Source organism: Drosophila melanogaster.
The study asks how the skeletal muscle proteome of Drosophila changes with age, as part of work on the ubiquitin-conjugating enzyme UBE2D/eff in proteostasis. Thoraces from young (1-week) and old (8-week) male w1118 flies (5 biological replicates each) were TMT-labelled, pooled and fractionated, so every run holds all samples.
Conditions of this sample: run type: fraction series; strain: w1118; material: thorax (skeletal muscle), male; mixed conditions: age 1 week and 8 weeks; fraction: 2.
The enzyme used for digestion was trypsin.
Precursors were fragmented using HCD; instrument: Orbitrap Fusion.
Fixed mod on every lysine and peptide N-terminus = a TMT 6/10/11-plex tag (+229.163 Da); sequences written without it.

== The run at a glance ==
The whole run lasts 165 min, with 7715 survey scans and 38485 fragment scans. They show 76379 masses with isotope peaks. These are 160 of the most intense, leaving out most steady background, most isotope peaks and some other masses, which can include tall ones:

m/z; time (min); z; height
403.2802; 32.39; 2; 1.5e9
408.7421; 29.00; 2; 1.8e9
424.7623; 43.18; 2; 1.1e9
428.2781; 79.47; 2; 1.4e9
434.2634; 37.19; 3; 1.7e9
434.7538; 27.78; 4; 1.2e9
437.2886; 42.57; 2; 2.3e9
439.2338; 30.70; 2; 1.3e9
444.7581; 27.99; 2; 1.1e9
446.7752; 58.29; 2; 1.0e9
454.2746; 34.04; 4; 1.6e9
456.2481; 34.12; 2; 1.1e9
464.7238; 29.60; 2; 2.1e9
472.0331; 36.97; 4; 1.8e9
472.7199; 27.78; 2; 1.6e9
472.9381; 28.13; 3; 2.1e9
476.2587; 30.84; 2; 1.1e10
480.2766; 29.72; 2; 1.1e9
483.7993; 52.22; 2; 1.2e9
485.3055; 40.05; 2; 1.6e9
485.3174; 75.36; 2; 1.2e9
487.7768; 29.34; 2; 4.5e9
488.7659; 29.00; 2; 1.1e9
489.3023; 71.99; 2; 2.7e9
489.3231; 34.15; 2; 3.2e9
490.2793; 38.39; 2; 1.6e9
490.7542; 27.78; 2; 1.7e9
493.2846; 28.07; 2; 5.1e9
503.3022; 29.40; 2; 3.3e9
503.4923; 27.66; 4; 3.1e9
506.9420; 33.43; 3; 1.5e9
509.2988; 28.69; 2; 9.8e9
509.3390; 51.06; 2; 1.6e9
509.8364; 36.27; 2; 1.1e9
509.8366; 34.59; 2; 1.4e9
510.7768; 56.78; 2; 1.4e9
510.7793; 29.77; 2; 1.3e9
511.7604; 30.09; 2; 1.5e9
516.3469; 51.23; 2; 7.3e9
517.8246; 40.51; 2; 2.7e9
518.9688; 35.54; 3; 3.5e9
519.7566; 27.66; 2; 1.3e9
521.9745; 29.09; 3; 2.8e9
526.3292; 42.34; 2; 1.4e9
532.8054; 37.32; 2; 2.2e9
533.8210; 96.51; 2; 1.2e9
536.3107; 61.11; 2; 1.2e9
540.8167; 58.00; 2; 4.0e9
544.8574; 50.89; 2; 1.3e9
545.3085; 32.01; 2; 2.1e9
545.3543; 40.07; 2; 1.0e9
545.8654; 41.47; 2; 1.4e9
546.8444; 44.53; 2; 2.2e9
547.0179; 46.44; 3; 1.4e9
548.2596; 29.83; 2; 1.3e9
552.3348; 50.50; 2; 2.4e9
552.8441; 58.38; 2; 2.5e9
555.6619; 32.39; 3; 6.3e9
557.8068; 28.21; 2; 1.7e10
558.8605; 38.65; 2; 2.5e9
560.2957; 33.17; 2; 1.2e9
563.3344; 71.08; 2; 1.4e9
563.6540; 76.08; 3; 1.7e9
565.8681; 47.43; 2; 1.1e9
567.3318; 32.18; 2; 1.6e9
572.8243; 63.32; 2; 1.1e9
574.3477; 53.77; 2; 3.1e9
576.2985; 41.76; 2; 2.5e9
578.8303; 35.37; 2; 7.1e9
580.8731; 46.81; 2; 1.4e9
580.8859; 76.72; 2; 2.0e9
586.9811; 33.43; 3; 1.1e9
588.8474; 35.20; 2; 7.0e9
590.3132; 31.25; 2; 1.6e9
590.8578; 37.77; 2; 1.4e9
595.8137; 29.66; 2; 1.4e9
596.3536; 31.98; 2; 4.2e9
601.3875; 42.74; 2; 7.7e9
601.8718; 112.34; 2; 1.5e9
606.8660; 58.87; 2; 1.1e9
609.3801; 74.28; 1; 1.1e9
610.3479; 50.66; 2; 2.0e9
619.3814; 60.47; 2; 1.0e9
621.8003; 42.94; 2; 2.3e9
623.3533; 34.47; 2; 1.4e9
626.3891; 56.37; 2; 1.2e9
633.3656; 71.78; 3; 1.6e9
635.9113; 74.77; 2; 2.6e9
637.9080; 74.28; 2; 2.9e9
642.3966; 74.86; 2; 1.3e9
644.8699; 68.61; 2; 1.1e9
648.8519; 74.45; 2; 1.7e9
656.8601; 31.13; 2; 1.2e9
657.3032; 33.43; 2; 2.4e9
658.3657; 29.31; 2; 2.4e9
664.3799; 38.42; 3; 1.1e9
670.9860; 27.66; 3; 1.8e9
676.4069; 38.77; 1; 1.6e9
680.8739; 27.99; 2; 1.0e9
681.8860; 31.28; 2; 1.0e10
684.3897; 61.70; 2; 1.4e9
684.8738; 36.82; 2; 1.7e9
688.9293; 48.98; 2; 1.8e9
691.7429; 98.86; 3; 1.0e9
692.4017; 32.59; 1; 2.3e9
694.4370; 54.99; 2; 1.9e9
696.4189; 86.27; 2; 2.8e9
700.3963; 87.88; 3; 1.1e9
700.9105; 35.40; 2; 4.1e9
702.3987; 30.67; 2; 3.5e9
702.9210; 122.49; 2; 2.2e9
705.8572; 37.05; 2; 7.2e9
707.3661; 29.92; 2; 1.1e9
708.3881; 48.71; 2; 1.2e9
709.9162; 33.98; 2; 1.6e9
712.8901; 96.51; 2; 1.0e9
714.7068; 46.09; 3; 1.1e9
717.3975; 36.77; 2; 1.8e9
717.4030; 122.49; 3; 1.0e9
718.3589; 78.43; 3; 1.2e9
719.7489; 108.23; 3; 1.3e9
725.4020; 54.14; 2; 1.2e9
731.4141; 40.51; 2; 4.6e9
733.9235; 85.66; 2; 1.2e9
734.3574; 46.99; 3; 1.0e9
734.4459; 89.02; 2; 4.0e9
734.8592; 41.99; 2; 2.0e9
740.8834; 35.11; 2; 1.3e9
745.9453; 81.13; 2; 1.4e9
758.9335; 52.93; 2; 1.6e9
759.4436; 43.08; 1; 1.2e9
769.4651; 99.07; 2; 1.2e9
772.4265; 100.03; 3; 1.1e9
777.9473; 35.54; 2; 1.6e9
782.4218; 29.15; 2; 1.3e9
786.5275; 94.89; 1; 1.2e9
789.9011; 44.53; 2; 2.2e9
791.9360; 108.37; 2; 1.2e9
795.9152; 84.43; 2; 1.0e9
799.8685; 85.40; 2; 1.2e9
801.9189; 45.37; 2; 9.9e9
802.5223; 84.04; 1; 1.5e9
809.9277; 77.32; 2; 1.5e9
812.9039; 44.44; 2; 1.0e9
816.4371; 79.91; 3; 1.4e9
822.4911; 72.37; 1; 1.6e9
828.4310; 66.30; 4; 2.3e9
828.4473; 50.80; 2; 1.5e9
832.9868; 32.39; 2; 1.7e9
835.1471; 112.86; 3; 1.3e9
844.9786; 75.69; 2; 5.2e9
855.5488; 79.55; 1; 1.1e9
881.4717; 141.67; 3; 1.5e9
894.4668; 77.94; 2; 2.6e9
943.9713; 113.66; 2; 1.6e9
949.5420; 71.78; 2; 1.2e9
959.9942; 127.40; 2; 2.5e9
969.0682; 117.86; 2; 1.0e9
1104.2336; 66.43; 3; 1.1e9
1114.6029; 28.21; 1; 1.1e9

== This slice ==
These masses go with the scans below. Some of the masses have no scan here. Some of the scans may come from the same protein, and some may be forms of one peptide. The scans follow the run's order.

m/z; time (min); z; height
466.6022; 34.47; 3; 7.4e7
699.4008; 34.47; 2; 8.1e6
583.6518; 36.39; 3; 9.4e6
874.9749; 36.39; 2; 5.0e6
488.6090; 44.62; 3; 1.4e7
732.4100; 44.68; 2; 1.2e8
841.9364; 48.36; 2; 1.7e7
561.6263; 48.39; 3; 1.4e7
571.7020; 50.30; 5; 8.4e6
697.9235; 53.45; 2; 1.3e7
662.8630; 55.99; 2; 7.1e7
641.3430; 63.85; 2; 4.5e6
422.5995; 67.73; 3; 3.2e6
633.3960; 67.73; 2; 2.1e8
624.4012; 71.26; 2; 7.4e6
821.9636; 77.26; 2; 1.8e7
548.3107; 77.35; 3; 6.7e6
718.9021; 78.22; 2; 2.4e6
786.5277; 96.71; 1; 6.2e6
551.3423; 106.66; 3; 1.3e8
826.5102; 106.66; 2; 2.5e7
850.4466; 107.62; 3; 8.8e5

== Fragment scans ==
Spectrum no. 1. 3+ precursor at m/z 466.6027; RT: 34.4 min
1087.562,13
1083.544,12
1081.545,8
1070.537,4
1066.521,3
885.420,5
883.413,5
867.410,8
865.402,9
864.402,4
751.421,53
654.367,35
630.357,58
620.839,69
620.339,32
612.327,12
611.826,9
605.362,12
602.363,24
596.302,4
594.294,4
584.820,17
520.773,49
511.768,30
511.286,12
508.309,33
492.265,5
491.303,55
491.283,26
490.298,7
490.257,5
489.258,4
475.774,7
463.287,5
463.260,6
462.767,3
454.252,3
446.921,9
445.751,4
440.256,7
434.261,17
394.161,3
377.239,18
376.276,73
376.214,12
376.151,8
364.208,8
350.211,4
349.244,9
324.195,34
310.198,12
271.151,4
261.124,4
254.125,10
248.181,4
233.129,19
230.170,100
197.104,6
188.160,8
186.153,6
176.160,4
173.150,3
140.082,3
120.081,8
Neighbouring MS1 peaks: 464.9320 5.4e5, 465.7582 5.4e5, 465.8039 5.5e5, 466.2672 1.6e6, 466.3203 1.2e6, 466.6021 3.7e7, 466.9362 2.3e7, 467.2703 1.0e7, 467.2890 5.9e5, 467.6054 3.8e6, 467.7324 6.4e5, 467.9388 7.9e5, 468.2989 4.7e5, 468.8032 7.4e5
Potential peptides: {"FGGRPYDK": "confident, 99%"}
Fragment annotation: 120.081 is immonium F; 230.170 is tag ion; 233.129 is internal-PY-CO; 261.124 is internal-PY; 271.151 is internal-GGR; 324.195 is b4++; 349.244 is a1; 364.208 is b5-NH3++; 376.151 is internal-PYD; 376.214 is y4++; 376.276 is y1; 377.239 is b1; 434.261 is b2; 445.751 is y5-NH3++; 454.252 is b6++; 463.287 is a3; 491.283 is b3; 491.303 is y2; 511.286 is y7++; 511.768 is b7++; 630.357 is b4-NH3; 654.367 is y3; 751.421 is y4

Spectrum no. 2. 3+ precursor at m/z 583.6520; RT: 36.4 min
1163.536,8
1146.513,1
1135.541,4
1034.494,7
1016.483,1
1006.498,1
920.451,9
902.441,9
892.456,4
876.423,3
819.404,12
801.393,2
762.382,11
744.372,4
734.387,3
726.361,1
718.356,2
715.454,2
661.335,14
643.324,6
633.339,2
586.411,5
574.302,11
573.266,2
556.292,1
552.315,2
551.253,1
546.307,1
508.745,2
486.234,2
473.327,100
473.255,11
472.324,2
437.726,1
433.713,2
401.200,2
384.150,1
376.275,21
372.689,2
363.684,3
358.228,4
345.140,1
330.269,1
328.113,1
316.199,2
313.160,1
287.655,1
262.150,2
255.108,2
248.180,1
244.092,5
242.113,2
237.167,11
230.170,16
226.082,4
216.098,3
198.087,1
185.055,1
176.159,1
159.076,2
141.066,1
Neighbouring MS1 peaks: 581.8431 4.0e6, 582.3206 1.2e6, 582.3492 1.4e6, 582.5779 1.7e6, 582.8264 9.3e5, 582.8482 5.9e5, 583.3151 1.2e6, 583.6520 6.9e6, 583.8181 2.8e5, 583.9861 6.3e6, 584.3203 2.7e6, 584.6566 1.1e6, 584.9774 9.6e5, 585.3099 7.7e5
Potential peptides: {"QDTSTGTNELPK": "confident, 99%"}
Fragment annotation: 141.066 is internal-TG-H2O; 159.076 is internal-TG; 198.087 is internal-TN-H2O; 216.098 is internal-TN; 226.082 is internal-NE-H2O; 230.170 is tag ion; 237.167 is y2++; 244.092 is internal-NE; 345.140 is internal-TNE; 358.228 is b1; 376.275 is y1; 473.255 is b2; 473.327 is y2; 546.307 is a3; 556.292 is b3-H2O; 574.302 is b3; 586.411 is y3; 633.339 is a4; 643.324 is b4-H2O; 661.335 is b4; 715.454 is y4; 734.387 is a5; 744.372 is b5-H2O; 762.382 is b5; 801.393 is b6-H2O; 819.404 is b6; 892.456 is a7; 902.441 is b7-H2O; 920.451 is b7; 1006.498 is a8; 1016.483 is b8-H2O; 1034.494 is b8; 1135.541 is a9; 1146.513 is b9-NH3; 1163.536 is b9

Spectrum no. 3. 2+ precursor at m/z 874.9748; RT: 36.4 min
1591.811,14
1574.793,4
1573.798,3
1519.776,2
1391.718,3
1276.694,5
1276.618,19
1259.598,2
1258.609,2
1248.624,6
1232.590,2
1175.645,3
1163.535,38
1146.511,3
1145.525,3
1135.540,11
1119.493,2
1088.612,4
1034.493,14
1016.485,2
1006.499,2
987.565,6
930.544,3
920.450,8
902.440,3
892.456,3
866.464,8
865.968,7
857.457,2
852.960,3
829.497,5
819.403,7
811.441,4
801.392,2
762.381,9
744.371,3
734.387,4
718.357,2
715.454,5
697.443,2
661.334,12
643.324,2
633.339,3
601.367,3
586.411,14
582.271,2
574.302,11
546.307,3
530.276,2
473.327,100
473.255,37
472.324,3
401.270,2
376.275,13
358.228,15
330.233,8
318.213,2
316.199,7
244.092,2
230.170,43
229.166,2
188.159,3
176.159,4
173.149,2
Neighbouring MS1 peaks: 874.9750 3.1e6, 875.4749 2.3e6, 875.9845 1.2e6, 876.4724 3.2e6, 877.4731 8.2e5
Same neutral mass as scan 2, at another charge and at about the same time. Recurring here: that scan's b6, b7, b8, b9, y1, y2, y3 and y4.
Potential peptides: {"QDTSTGTNELPK": "confident, 99%"}
Fragment annotation: 230.170 is tag ion; 244.092 is internal-NE; 330.233 is a1; 358.228 is b1; 376.275 is y1; 473.255 is b2; 473.327 is y2; 546.307 is a3; 574.302 is b3; 586.411 is y3; 633.339 is a4; 643.324 is b4-H2O; 661.334 is b4; 697.443 is y4-H2O; 715.454 is y4; 734.387 is a5; 744.371 is b5-H2O; 762.381 is b5; 801.392 is b6-H2O; 819.403 is b6; 829.497 is y5; 865.968 is precursor-H2O++; 866.464 is precursor-NH3++; 892.456 is a7; 902.440 is b7-H2O; 920.450 is b7; 930.544 is y6; 987.565 is y7; 1006.499 is a8; 1016.485 is b8-H2O; 1034.493 is b8; 1088.612 is y8; 1135.540 is a9; 1145.525 is b9-H2O; 1146.511 is b9-NH3; 1163.535 is b9; 1175.645 is y9; 1248.624 is a10; 1258.609 is b10-H2O; 1259.598 is b10-NH3; 1276.618 is b10; 1276.694 is y10; 1391.718 is y11

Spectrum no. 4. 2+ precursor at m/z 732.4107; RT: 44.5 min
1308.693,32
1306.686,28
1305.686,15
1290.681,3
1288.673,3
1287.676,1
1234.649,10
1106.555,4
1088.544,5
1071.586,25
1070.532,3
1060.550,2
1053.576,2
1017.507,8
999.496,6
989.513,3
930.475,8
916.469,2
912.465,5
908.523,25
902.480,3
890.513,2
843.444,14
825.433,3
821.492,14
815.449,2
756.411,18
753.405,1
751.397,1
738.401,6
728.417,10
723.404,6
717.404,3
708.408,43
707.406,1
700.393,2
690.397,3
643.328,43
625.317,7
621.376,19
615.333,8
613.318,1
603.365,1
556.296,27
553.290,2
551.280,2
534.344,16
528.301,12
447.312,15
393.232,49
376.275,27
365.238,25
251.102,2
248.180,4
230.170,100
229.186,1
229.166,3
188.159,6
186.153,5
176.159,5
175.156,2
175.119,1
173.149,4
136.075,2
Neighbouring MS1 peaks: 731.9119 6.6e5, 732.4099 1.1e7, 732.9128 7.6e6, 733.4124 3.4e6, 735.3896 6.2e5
Potential peptides: {"YYSISSSAK": "confident, 99%"}
Fragment annotation: 136.075 is immonium Y; 230.170 is tag ion; 251.102 is internal-YS; 365.238 is a1; 376.275 is y1; 393.232 is b1; 447.312 is y2; 528.301 is a2; 534.344 is y3; 556.296 is b2; 603.365 is y4-H2O; 615.333 is a3; 621.376 is y4; 625.317 is b3-H2O; 643.328 is b3; 690.397 is y5-H2O; 708.408 is y5; 723.404 is precursor-H2O++; 728.417 is a4; 738.401 is b4-H2O; 756.411 is b4; 815.449 is a5; 821.492 is y6; 825.433 is b5-H2O; 843.444 is b5; 890.513 is y7-H2O; 902.480 is a6; 908.523 is y7; 912.465 is b6-H2O; 930.475 is b6; 989.513 is a7; 999.496 is b7-H2O; 1017.507 is b7; 1053.576 is y8-H2O; 1060.550 is a8; 1070.532 is b8-H2O; 1071.586 is y8; 1088.544 is b8

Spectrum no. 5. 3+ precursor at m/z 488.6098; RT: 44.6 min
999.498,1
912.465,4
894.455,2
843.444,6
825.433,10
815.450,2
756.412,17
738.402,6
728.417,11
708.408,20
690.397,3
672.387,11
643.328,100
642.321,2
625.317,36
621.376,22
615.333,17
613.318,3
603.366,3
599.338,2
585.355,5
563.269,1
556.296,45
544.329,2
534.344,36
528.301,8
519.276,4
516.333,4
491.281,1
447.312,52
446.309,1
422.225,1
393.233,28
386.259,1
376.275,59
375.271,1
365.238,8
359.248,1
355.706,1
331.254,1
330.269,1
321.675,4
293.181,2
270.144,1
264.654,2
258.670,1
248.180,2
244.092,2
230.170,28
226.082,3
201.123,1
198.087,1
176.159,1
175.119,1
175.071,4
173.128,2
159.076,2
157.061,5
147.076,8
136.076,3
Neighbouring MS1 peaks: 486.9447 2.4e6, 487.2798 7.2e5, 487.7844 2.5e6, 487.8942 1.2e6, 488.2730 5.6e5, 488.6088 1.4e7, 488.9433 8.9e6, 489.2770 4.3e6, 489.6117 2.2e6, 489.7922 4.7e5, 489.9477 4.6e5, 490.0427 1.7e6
Same neutral mass as scan 4, at another charge and at about the same time. Shared peaks include scan 4's b3, b4, b5, y1, y2, y3, y4 and y5.
Potential peptides: {"YYSISSSAK": "confident, 99%"}
Fragment annotation: 136.076 is immonium Y; 147.076 is internal-SS-CO; 157.061 is internal-SS-H2O; 159.076 is internal-SA; 173.128 is internal-SI-CO; 175.071 is internal-SS; 201.123 is internal-SI; 230.170 is tag ion; 258.670 is y3-H2O++; 359.248 is y1-NH3; 365.238 is a1; 376.275 is y1; 393.233 is b1; 447.312 is y2; 516.333 is y3-H2O; 528.301 is a2; 534.344 is y3; 556.296 is b2; 603.366 is y4-H2O; 615.333 is a3; 621.376 is y4; 625.317 is b3-H2O; 643.328 is b3; 690.397 is y5-H2O; 708.408 is y5; 728.417 is a4; 738.402 is b4-H2O; 756.412 is b4; 815.450 is a5; 825.433 is b5-H2O; 843.444 is b5; 912.465 is b6-H2O; 999.498 is b7-H2O

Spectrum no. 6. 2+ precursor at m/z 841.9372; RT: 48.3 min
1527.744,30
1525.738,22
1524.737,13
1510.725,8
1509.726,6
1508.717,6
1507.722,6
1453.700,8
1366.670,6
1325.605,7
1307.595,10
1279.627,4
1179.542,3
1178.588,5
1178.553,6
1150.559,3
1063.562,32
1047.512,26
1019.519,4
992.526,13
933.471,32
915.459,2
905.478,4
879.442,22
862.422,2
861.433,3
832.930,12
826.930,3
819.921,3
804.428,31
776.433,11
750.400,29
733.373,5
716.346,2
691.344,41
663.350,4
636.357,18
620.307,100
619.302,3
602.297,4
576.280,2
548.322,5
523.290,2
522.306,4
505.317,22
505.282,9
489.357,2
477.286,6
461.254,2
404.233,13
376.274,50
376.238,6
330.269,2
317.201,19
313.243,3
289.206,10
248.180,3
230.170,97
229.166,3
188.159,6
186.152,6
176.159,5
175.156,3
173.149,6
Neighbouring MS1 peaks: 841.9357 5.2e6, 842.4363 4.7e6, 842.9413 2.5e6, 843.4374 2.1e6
Potential peptides: {"SSTDALENMEK": "confident, 99%"}
Fragment annotation: 230.170 is tag ion; 289.206 is a1; 317.201 is b1; 376.238 is a2; 376.274 is y1; 404.233 is b2; 477.286 is a3; 505.282 is b3; 505.317 is y2; 602.297 is b4-H2O; 620.307 is b4; 636.357 is y3; 663.350 is a5; 691.344 is b5; 733.373 is y4-NH3; 750.400 is y4; 776.433 is a6; 804.428 is b6; 832.930 is precursor-H2O++; 861.433 is y5-H2O; 862.422 is y5-NH3; 879.442 is y5; 905.478 is a7; 915.459 is b7-H2O; 933.471 is b7; 992.526 is y6; 1019.519 is a8; 1047.512 is b8; 1063.562 is y7; 1150.559 is a9; 1178.553 is b9; 1178.588 is y8; 1279.627 is y9; 1307.595 is b10; 1366.670 is y10

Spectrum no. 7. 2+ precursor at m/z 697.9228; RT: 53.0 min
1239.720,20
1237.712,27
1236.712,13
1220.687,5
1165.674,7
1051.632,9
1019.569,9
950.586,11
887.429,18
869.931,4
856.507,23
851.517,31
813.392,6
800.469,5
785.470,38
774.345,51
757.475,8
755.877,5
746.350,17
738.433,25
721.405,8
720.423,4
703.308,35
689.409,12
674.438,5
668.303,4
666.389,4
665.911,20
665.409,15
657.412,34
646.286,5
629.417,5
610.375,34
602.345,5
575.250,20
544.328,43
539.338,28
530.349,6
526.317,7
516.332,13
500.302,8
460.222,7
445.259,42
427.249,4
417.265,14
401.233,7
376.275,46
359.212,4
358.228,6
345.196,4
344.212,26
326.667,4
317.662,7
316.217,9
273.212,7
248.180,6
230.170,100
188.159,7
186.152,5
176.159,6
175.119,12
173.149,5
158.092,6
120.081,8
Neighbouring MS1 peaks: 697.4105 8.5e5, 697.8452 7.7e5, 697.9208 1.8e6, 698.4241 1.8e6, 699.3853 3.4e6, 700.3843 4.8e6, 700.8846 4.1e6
Potential peptides: {"NTVLQAYK": "confident, 99%"}
Fragment annotation: 230.170 is tag ion; 316.217 is a1; 344.212 is b1; 376.275 is y1; 417.265 is a2; 427.249 is b2-H2O; 445.259 is b2; 516.332 is a3; 526.317 is y7++; 539.338 is y2; 544.328 is b3; 610.375 is y3; 629.417 is a4; 657.412 is b4; 689.409 is precursor-NH3++; 720.423 is y4-H2O; 721.405 is y4-NH3; 738.433 is y4; 757.475 is a5; 785.470 is b5; 851.517 is y5; 856.507 is b6; 950.586 is y6; 1019.569 is b7; 1051.632 is y7

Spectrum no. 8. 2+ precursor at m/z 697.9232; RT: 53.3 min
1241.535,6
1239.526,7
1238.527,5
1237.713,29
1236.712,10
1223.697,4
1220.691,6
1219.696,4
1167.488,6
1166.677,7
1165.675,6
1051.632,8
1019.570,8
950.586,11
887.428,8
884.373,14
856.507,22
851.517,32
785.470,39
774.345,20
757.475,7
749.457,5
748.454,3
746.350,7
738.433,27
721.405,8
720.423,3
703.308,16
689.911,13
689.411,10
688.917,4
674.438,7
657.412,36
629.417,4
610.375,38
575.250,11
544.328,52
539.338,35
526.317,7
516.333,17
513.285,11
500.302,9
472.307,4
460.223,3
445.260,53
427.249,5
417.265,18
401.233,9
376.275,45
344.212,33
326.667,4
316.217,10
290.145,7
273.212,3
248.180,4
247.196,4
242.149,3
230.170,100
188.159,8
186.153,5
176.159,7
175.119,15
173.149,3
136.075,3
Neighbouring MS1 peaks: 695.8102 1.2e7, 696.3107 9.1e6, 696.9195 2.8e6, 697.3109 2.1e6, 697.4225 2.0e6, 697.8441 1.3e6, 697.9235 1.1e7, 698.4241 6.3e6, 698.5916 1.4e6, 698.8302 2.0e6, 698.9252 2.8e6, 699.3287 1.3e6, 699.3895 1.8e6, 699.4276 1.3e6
Same precursor as scan 7 and at about the same time. Shared peaks include scan 7's y1, y2, y3, y4, y5, y6, y7 and y7++.
Potential peptides: {"NTVLQAYK": "confident, 99%"}
Fragment annotation: 136.075 is immonium Y; 230.170 is tag ion; 242.149 is internal-LQ; 316.217 is a1; 344.212 is b1; 376.275 is y1; 417.265 is a2; 427.249 is b2-H2O; 445.260 is b2; 516.333 is a3; 526.317 is y7++; 539.338 is y2; 544.328 is b3; 610.375 is y3; 629.417 is a4; 657.412 is b4; 688.917 is precursor-H2O++; 689.411 is precursor-NH3++; 689.911 is precursor-NH3++ isotope; 720.423 is y4-H2O; 721.405 is y4-NH3; 738.433 is y4; 757.475 is a5; 785.470 is b5; 851.517 is y5; 856.507 is b6; 950.586 is y6; 1019.570 is b7; 1051.632 is y7

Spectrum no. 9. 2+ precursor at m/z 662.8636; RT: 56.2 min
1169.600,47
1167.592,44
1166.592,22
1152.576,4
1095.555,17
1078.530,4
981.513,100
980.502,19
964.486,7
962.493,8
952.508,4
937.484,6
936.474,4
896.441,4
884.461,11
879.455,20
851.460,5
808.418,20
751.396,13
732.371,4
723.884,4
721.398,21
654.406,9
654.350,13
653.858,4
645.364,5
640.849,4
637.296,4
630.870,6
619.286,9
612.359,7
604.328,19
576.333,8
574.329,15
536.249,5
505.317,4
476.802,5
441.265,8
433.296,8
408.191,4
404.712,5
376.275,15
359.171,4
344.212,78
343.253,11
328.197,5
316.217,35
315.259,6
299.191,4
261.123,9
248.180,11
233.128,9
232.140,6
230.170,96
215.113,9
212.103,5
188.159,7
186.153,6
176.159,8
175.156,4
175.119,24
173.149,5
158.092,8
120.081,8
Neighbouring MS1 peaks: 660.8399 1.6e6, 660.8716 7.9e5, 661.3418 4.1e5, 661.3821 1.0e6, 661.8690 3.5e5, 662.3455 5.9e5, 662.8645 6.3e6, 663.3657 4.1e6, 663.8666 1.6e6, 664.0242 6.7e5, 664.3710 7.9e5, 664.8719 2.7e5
Potential peptides: {"NPYFGATIGR": "confident, 99%"}
Fragment annotation: 120.081 is immonium F; 158.092 is y1-NH3; 175.119 is y1; 215.113 is y2-NH3; 230.170 is tag ion; 232.140 is y2; 233.128 is internal-PY-CO; 261.123 is internal-PY; 316.217 is a1; 328.197 is y3-NH3; 344.212 is b1; 408.191 is internal-PYF; 441.265 is b2; 536.249 is internal-PYFGA; 574.329 is y6; 576.333 is a3; 604.328 is b3; 637.296 is internal-PYFGAT; 653.858 is precursor-H2O++; 654.350 is precursor-NH3++; 721.398 is y7; 751.396 is b4; 808.418 is b5; 851.460 is a6; 879.455 is b6; 884.461 is y8; 952.508 is a7; 962.493 is b7-H2O; 964.486 is y9-NH3; 980.502 is b7; 981.513 is y9

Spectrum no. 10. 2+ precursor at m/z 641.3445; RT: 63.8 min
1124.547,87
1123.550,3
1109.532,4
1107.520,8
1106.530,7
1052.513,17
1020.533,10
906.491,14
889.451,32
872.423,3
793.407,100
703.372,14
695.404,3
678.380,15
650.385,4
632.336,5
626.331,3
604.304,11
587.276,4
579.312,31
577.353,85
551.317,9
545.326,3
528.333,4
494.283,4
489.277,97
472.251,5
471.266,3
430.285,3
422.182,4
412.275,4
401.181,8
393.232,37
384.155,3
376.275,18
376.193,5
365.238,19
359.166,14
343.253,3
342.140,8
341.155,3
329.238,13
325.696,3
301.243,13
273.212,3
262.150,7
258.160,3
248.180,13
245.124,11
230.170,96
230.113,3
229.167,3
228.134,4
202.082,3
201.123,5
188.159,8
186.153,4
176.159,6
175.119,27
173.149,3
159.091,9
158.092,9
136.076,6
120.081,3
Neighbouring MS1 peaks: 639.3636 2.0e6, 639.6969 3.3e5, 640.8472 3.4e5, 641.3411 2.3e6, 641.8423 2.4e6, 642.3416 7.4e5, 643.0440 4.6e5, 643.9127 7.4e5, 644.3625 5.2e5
Potential peptides: {"YWVDINSR": "confident, 99%"}
Fragment annotation: 136.076 is immonium Y; 158.092 is y1-NH3; 159.091 is immonium W; 175.119 is y1; 202.082 is internal-NS; 228.134 is internal-IN; 230.170 is tag ion; 245.124 is y2-NH3; 262.150 is y2; 359.166 is y3-NH3; 365.238 is a1; 376.193 is y3; 393.232 is b1; 401.181 is internal-WVD; 471.266 is y4-H2O; 472.251 is y4-NH3; 489.277 is y4; 551.317 is a2; 579.312 is b2; 587.276 is y5-NH3; 604.304 is y5; 632.336 is precursor-H2O++; 650.385 is a3; 678.380 is b3; 703.372 is y6; 793.407 is b4; 872.423 is y7-NH3; 889.451 is y7; 906.491 is b5; 1020.533 is b6

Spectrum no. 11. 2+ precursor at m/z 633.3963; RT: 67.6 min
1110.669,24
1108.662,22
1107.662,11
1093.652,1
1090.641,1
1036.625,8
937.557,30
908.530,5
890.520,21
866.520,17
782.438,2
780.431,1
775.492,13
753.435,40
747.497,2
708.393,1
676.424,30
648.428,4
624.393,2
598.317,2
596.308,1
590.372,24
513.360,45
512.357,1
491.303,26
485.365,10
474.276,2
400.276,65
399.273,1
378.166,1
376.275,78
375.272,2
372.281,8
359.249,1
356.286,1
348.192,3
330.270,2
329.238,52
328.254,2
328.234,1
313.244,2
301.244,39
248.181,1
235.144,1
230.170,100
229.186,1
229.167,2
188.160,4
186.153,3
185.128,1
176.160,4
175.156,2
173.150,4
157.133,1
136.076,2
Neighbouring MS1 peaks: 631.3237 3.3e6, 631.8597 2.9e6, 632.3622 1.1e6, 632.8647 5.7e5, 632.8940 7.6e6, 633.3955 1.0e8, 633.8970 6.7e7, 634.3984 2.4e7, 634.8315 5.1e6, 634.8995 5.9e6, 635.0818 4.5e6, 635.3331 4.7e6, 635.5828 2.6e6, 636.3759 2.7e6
Potential peptides: {"VAIYVDK": "confident, 99%"}
Fragment annotation: 136.076 is immonium Y; 157.133 is internal-AI-CO; 185.128 is internal-AI; 230.170 is tag ion; 301.244 is a1; 329.238 is b1; 348.192 is internal-AIY; 359.249 is y1-NH3; 372.281 is a2; 376.275 is y1; 378.166 is internal-YVD; 400.276 is b2; 474.276 is y2-NH3; 485.365 is a3; 491.303 is y2; 513.360 is b3; 590.372 is y3; 624.393 is precursor-H2O++; 648.428 is a4; 676.424 is b4; 747.497 is a5; 753.435 is y4; 775.492 is b5; 866.520 is y5; 890.520 is b6; 937.557 is y6

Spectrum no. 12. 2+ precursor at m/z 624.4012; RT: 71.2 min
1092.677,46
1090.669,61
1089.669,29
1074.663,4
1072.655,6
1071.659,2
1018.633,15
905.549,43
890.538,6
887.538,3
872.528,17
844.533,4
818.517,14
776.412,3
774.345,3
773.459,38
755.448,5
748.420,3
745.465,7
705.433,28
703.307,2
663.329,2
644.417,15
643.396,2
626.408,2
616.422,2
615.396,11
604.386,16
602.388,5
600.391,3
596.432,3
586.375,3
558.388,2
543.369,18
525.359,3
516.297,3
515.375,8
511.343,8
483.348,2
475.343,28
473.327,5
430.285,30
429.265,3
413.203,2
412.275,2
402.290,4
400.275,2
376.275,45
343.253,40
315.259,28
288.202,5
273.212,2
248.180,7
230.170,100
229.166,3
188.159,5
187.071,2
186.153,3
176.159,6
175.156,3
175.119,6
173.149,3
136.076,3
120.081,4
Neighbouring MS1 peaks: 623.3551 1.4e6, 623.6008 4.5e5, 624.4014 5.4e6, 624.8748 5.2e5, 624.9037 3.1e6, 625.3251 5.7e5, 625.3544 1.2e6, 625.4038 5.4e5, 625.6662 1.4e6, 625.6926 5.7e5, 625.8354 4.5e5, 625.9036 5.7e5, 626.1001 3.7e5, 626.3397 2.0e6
Potential peptides: {"LSLTEVK": "probable, 95%"}
Fragment annotation: 230.170 is tag ion; 315.259 is a1; 343.253 is b1; 376.275 is y1; 402.290 is a2; 412.275 is b2-H2O; 430.285 is b2; 475.343 is y2; 515.375 is a3; 525.359 is b3-H2O; 543.369 is b3; 586.375 is y3-H2O; 604.386 is y3; 615.396 is precursor-H2O++; 616.422 is a4; 626.408 is b4-H2O; 644.417 is b4; 705.433 is y4; 745.465 is a5; 755.448 is b5-H2O; 773.459 is b5; 818.517 is y5; 844.533 is a6; 872.528 is b6; 887.538 is y6-H2O; 905.549 is y6

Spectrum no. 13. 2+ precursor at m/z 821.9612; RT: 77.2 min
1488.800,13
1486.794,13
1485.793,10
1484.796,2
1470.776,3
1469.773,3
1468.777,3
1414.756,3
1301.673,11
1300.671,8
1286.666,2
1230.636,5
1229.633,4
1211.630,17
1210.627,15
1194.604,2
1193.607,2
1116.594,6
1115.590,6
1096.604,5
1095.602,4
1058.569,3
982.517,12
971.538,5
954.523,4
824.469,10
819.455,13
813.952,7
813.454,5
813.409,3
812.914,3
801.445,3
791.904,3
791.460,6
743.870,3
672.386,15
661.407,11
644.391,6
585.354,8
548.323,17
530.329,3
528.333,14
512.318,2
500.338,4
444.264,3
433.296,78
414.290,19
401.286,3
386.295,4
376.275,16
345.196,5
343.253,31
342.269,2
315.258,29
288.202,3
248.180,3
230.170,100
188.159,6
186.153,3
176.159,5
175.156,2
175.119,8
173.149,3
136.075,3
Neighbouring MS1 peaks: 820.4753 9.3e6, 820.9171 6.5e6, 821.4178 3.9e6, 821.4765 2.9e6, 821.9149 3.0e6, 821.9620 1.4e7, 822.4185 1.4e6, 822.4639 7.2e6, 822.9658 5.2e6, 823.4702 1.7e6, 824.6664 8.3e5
Potential peptides: {"IANGSFYLDGK": "confident, 99%"}
Fragment annotation: 136.075 is immonium Y; 230.170 is tag ion; 315.258 is a1; 343.253 is b1; 376.275 is y1; 386.295 is a2; 414.290 is b2; 433.296 is y2; 500.338 is a3; 528.333 is b3; 548.323 is y3; 585.354 is b4; 644.391 is a5; 661.407 is y4; 672.386 is b5; 791.460 is a6; 801.445 is b6-H2O; 813.454 is precursor-NH3++; 813.952 is precursor-NH3++ isotope; 819.455 is b6; 824.469 is y5; 954.523 is a7; 971.538 is y6; 982.517 is b7; 1058.569 is y7; 1095.602 is b8; 1096.604 is b8 isotope; 1115.590 is y8; 1116.594 is y8 isotope; 1193.607 is b9-NH3; 1194.604 is b9-NH3 isotope; 1210.627 is b9; 1211.630 is y9-H2O; 1229.633 is y9; 1230.636 is y9 isotope; 1300.671 is y10; 1301.673 is y10 isotope

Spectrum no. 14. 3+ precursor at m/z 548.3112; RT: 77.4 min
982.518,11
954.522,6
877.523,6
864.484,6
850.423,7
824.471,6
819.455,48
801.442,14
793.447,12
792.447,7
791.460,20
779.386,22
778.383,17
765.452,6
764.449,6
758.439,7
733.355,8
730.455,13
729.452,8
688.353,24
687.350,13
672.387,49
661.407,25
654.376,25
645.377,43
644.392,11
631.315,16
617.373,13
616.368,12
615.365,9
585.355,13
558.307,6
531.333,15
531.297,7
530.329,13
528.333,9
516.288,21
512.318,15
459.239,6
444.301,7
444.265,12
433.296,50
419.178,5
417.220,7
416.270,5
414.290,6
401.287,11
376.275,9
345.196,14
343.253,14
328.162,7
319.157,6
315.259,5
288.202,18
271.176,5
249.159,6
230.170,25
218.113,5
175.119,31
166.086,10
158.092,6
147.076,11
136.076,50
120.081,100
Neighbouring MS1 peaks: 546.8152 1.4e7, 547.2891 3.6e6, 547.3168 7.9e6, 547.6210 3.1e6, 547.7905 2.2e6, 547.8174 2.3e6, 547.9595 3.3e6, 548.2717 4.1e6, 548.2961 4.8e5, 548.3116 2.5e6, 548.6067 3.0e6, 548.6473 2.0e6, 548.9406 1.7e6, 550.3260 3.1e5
Same neutral mass as scan 13, at another charge and at about the same time. The peaks in common include scan 13's b4, b5, b6, b7, y1, y2, y4 and y5.
Potential peptides: {"IANGSFYLDGK": "confident, 99%"}
Fragment annotation: 120.081 is immonium F; 136.076 is immonium Y; 230.170 is tag ion; 315.259 is a1; 343.253 is b1; 376.275 is y1; 414.290 is b2; 416.270 is y2-NH3; 433.296 is y2; 528.333 is b3; 531.297 is y3-NH3; 585.355 is b4; 644.392 is a5; 654.376 is b5-H2O; 661.407 is y4; 672.387 is b5; 791.460 is a6; 801.442 is b6-H2O; 819.455 is b6; 824.471 is y5; 954.522 is a7; 982.518 is b7
Probably mixed in: LTSNFAFDVQNR [z=3] - 175.119 is y1; 417.220 is y3; 444.301 is b2; 516.288 is y4; 531.333 is b3; 631.315 is y5; 645.377 is b4; 778.383 is y6; 792.447 is b5

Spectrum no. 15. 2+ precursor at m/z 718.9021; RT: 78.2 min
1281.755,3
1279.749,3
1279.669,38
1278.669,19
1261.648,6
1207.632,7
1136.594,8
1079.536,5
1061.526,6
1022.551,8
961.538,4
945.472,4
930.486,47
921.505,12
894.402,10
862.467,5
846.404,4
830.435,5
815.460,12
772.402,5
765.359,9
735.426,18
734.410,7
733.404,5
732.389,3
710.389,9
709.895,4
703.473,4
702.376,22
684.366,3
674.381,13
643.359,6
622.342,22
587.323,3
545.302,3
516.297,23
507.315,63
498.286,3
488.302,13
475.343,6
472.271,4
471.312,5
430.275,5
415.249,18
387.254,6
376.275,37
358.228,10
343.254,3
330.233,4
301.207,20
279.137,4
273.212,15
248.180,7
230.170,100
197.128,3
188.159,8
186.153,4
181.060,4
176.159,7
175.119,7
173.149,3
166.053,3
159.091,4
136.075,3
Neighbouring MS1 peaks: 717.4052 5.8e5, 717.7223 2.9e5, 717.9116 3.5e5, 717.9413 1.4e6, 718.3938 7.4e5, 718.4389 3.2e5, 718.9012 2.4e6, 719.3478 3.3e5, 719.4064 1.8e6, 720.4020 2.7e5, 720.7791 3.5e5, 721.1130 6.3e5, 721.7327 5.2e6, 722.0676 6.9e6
Potential peptides: {"ANTWLDMK": "confident, 99%"}
Fragment annotation: 159.091 is immonium W; 230.170 is tag ion; 273.212 is a1; 301.207 is b1; 376.275 is y1; 387.254 is a2; 415.249 is b2; 488.302 is a3; 498.286 is b3-H2O; 507.315 is y2; 516.297 is b3; 622.342 is y3; 674.381 is a4; 684.366 is b4-H2O; 702.376 is b4; 709.895 is precursor-H2O++; 710.389 is precursor-NH3++; 735.426 is y4; 815.460 is b5; 921.505 is y5; 930.486 is b6; 1022.551 is y6; 1061.526 is b7; 1136.594 is y7

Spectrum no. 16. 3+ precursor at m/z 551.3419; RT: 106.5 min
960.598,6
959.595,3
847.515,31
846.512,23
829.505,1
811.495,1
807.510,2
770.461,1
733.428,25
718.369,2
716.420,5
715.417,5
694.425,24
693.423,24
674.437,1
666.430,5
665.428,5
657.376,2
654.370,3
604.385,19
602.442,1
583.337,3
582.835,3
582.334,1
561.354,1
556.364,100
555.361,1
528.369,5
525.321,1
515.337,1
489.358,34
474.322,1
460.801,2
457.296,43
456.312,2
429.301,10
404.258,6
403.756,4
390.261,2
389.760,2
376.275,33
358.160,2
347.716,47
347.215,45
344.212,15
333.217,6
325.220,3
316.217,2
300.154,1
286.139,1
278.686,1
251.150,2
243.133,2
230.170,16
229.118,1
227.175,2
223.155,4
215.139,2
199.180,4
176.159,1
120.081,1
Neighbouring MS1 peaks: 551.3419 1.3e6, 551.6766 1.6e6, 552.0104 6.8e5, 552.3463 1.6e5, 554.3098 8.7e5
Potential peptides: {"NIVHILEDIK": "confident, 99%"}
Fragment annotation: 199.180 is internal-IL-CO; 215.139 is internal-LE-CO; 223.155 is internal-HI-CO; 227.175 is internal-IL; 229.118 is internal-DI; 230.170 is tag ion; 243.133 is internal-LE; 251.150 is internal-HI; 316.217 is a1; 344.212 is b1; 347.215 is b4++; 358.160 is internal-LED; 376.275 is y1; 403.756 is b5++; 429.301 is a2; 457.296 is b2; 489.358 is y2; 528.369 is a3; 556.364 is b3; 582.334 is b8++; 604.385 is y3; 665.428 is a4; 693.423 is b4; 715.417 is y4-H2O; 733.428 is y4; 846.512 is y5; 959.595 is y6

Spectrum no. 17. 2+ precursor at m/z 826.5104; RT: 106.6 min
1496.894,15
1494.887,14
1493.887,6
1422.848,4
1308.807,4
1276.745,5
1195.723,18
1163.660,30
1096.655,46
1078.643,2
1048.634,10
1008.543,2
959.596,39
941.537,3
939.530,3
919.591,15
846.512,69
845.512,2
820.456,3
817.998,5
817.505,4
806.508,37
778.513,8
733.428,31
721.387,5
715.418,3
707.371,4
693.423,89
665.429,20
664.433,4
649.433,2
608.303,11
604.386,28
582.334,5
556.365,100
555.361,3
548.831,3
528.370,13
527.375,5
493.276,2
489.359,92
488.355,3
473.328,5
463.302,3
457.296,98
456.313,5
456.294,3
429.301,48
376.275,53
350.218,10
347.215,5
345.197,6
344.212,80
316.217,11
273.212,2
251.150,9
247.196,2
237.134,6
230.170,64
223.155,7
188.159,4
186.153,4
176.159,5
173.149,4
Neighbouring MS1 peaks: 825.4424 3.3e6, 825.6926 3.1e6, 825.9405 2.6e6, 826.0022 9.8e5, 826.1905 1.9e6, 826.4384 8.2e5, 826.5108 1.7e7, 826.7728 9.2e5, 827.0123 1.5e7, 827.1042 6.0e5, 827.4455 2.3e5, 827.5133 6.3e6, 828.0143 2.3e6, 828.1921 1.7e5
The same neutral mass as scan 16, at another charge and at about the same time. The peaks in common include scan 16's b4, b8++, y1, y2, y3, y4, y5 and y6.
Potential peptides: {"NIVHILEDIK": "confident, 99%"}
Fragment annotation: 223.155 is internal-HI-CO; 230.170 is tag ion; 237.134 is internal-VH; 251.150 is internal-HI; 316.217 is a1; 344.212 is b1; 350.218 is internal-IVH; 376.275 is y1; 429.301 is a2; 457.296 is b2; 463.302 is internal-IVHI; 489.359 is y2; 493.276 is internal-HILE; 528.370 is a3; 548.831 is y7++; 556.365 is b3; 582.334 is b8++; 604.386 is y3; 665.429 is a4; 693.423 is b4; 715.418 is y4-H2O; 733.428 is y4; 778.513 is a5; 806.508 is b5; 817.505 is precursor-H2O++; 817.998 is precursor-NH3++; 846.512 is y5; 919.591 is b6; 959.596 is y6; 1048.634 is b7; 1078.643 is y7-H2O; 1096.655 is y7; 1163.660 is b8; 1195.723 is y8; 1276.745 is b9; 1308.807 is y9

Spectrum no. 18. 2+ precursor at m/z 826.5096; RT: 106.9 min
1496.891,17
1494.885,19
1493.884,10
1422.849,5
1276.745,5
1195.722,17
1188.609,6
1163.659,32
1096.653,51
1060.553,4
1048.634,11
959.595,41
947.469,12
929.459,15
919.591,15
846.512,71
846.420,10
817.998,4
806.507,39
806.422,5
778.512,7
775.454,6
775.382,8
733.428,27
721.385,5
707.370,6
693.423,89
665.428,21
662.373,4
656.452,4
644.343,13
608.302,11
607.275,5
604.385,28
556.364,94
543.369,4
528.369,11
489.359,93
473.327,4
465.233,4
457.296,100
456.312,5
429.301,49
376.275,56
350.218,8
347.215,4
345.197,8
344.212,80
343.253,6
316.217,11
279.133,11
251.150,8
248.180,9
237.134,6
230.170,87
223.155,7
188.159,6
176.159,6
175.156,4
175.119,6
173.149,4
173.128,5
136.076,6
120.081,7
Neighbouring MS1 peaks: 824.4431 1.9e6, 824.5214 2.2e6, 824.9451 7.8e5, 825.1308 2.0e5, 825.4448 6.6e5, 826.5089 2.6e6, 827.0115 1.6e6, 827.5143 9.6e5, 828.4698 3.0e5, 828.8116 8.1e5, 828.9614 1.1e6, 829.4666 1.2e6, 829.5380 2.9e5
Same neutral mass as scan 16, in a different charge state and at about the same time. Shared peaks include that scan's b3, b4, y1, y2, y3, y4, y5 and y6.
Potential peptides: {"NIVHILEDIK": "confident, 99%"}
Fragment annotation: 223.155 is internal-HI-CO; 230.170 is tag ion; 237.134 is internal-VH; 251.150 is internal-HI; 316.217 is a1; 344.212 is b1; 350.218 is internal-IVH; 376.275 is y1; 429.301 is a2; 457.296 is b2; 489.359 is y2; 528.369 is a3; 556.364 is b3; 604.385 is y3; 665.428 is a4; 693.423 is b4; 733.428 is y4; 778.512 is a5; 806.507 is b5; 817.998 is precursor-NH3++; 846.512 is y5; 919.591 is b6; 959.595 is y6; 1048.634 is b7; 1096.653 is y7; 1163.659 is b8; 1195.722 is y8; 1276.745 is b9

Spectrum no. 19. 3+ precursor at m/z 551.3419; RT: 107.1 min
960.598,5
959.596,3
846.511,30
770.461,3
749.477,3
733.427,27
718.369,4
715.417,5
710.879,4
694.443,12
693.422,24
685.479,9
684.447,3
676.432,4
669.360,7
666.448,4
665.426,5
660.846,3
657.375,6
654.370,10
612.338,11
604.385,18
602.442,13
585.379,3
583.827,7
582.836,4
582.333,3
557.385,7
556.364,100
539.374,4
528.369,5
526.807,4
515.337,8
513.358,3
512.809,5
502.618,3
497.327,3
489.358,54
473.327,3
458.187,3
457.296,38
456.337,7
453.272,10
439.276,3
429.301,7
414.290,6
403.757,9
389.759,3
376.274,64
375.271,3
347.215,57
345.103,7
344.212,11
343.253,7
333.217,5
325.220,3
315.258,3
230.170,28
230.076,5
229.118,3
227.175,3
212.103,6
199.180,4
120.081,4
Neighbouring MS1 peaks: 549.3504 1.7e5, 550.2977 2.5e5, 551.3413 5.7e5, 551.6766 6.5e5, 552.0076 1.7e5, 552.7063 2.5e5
The same precursor as scan 16. The peaks in common include that scan's b5++, b8++, y1, y2, y3, y4, y5 and y6.
Potential peptides: {"NIVHILEDIK": "confident, 99%"}
Fragment annotation: 199.180 is internal-IL-CO; 227.175 is internal-IL; 229.118 is internal-DI; 230.170 is tag ion; 344.212 is b1; 347.215 is b4++; 376.274 is y1; 403.757 is b5++; 429.301 is a2; 457.296 is b2; 489.358 is y2; 528.369 is a3; 556.364 is b3; 582.333 is b8++; 582.836 is b8++ isotope; 604.385 is y3; 665.426 is a4; 693.422 is b4; 715.417 is y4-H2O; 733.427 is y4; 846.511 is y5; 959.596 is y6

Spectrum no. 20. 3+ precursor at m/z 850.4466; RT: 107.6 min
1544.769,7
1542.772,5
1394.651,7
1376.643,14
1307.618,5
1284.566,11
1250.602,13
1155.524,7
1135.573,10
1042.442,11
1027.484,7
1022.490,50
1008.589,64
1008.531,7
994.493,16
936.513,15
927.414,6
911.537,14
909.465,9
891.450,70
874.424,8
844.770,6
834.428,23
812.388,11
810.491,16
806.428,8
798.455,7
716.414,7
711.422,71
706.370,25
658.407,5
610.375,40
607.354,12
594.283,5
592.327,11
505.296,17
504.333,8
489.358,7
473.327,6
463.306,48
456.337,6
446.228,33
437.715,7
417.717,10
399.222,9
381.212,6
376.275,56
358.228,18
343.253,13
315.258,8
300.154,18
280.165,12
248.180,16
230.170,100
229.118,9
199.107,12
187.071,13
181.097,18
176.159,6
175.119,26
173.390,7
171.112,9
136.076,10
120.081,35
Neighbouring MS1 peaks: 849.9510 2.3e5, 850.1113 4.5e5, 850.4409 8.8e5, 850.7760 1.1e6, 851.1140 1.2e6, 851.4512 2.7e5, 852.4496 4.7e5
Potential peptides: {"QFSNQGMIDGSFPTVTFSK": "probable, 90%"}
Fragment annotation: 120.081 is immonium F; 171.112 is internal-PT-CO; 181.097 is internal-PT-H2O; 199.107 is internal-PT; 229.118 is internal-ID; 230.170 is tag ion; 358.228 is b1; 376.275 is y1; 399.222 is internal-PTVT; 463.306 is y2; 505.296 is b2; 592.327 is b3; 610.375 is y3; 706.370 is b4; 711.422 is y4; 806.428 is a5; 810.491 is y5; 834.428 is b5; 844.770 is precursor-NH3+++; 874.424 is b6-NH3; 891.450 is b6; 911.537 is y6; 994.493 is a7; 1008.589 is y7; 1022.490 is b7; 1135.573 is b8; 1250.602 is b9; 1307.618 is b10; 1376.643 is b11-H2O; 1394.651 is b11

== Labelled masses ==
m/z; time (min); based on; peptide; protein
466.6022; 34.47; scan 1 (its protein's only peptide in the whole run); FGGRPYDK; Desat1 (rests on one peptide)
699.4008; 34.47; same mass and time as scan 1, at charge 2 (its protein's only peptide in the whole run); FGGRPYDK; Desat1 (rests on one peptide)
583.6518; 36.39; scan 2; QDTSTGTNELPK; lectin-29Ca-RA
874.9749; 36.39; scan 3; QDTSTGTNELPK; lectin-29Ca-RA
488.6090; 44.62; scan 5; YYSISSSAK; Cpr
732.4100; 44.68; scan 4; YYSISSSAK; Cpr
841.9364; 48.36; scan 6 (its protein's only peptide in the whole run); SSTDALENMEK; Pfdn6 (rests on one peptide)
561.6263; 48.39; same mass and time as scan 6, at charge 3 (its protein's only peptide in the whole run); SSTDALENMEK; Pfdn6 (rests on one peptide)
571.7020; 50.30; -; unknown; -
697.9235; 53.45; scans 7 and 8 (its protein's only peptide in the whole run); NTVLQAYK; RagC-D (rests on one peptide)
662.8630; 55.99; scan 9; NPYFGATIGR; Galactose mutarotase (C5WLR2)
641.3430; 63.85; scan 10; YWVDINSR; lectin-29Ca-RA
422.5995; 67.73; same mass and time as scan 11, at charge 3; VAIYVDK; Cpr
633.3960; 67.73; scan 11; VAIYVDK; Cpr
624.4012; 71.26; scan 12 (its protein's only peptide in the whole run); LSLTEVK; Hip1 (rests on one peptide)
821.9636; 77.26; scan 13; IANGSFYLDGK; Galactose mutarotase (C5WLR2)
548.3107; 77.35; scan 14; IANGSFYLDGK; Galactose mutarotase (C5WLR2)
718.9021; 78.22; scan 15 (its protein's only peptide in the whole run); ANTWLDMK; gag (rests on one peptide)
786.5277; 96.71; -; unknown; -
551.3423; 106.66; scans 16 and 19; NIVHILEDIK; Cpr
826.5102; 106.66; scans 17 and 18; NIVHILEDIK; Cpr
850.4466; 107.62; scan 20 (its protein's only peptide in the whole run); QFSNQGMIDGSFPTVTFSK; Brat1 (rests on one peptide)

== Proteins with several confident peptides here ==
- Scans 2, 3 and 10: 2 peptides of IP02118p (lectin-29Ca-RA, C4XVH0). These scans cover residues 29-40 and 173-180 of its 240 residues.
- Scans 4, 5, 11, 16, 17, 18 and 19: 3 peptides of NADPH--cytochrome P450 reductase (Cpr, Q27597). These scans cover residues 188-194, 430-439 and 459-467 of its 679 residues.
- Scans 9, 13 and 14: 2 peptides of Galactose mutarotase (CG10467-RA, C5WLR2). These scans cover residues 82-91 and 96-106 of its 370 residues.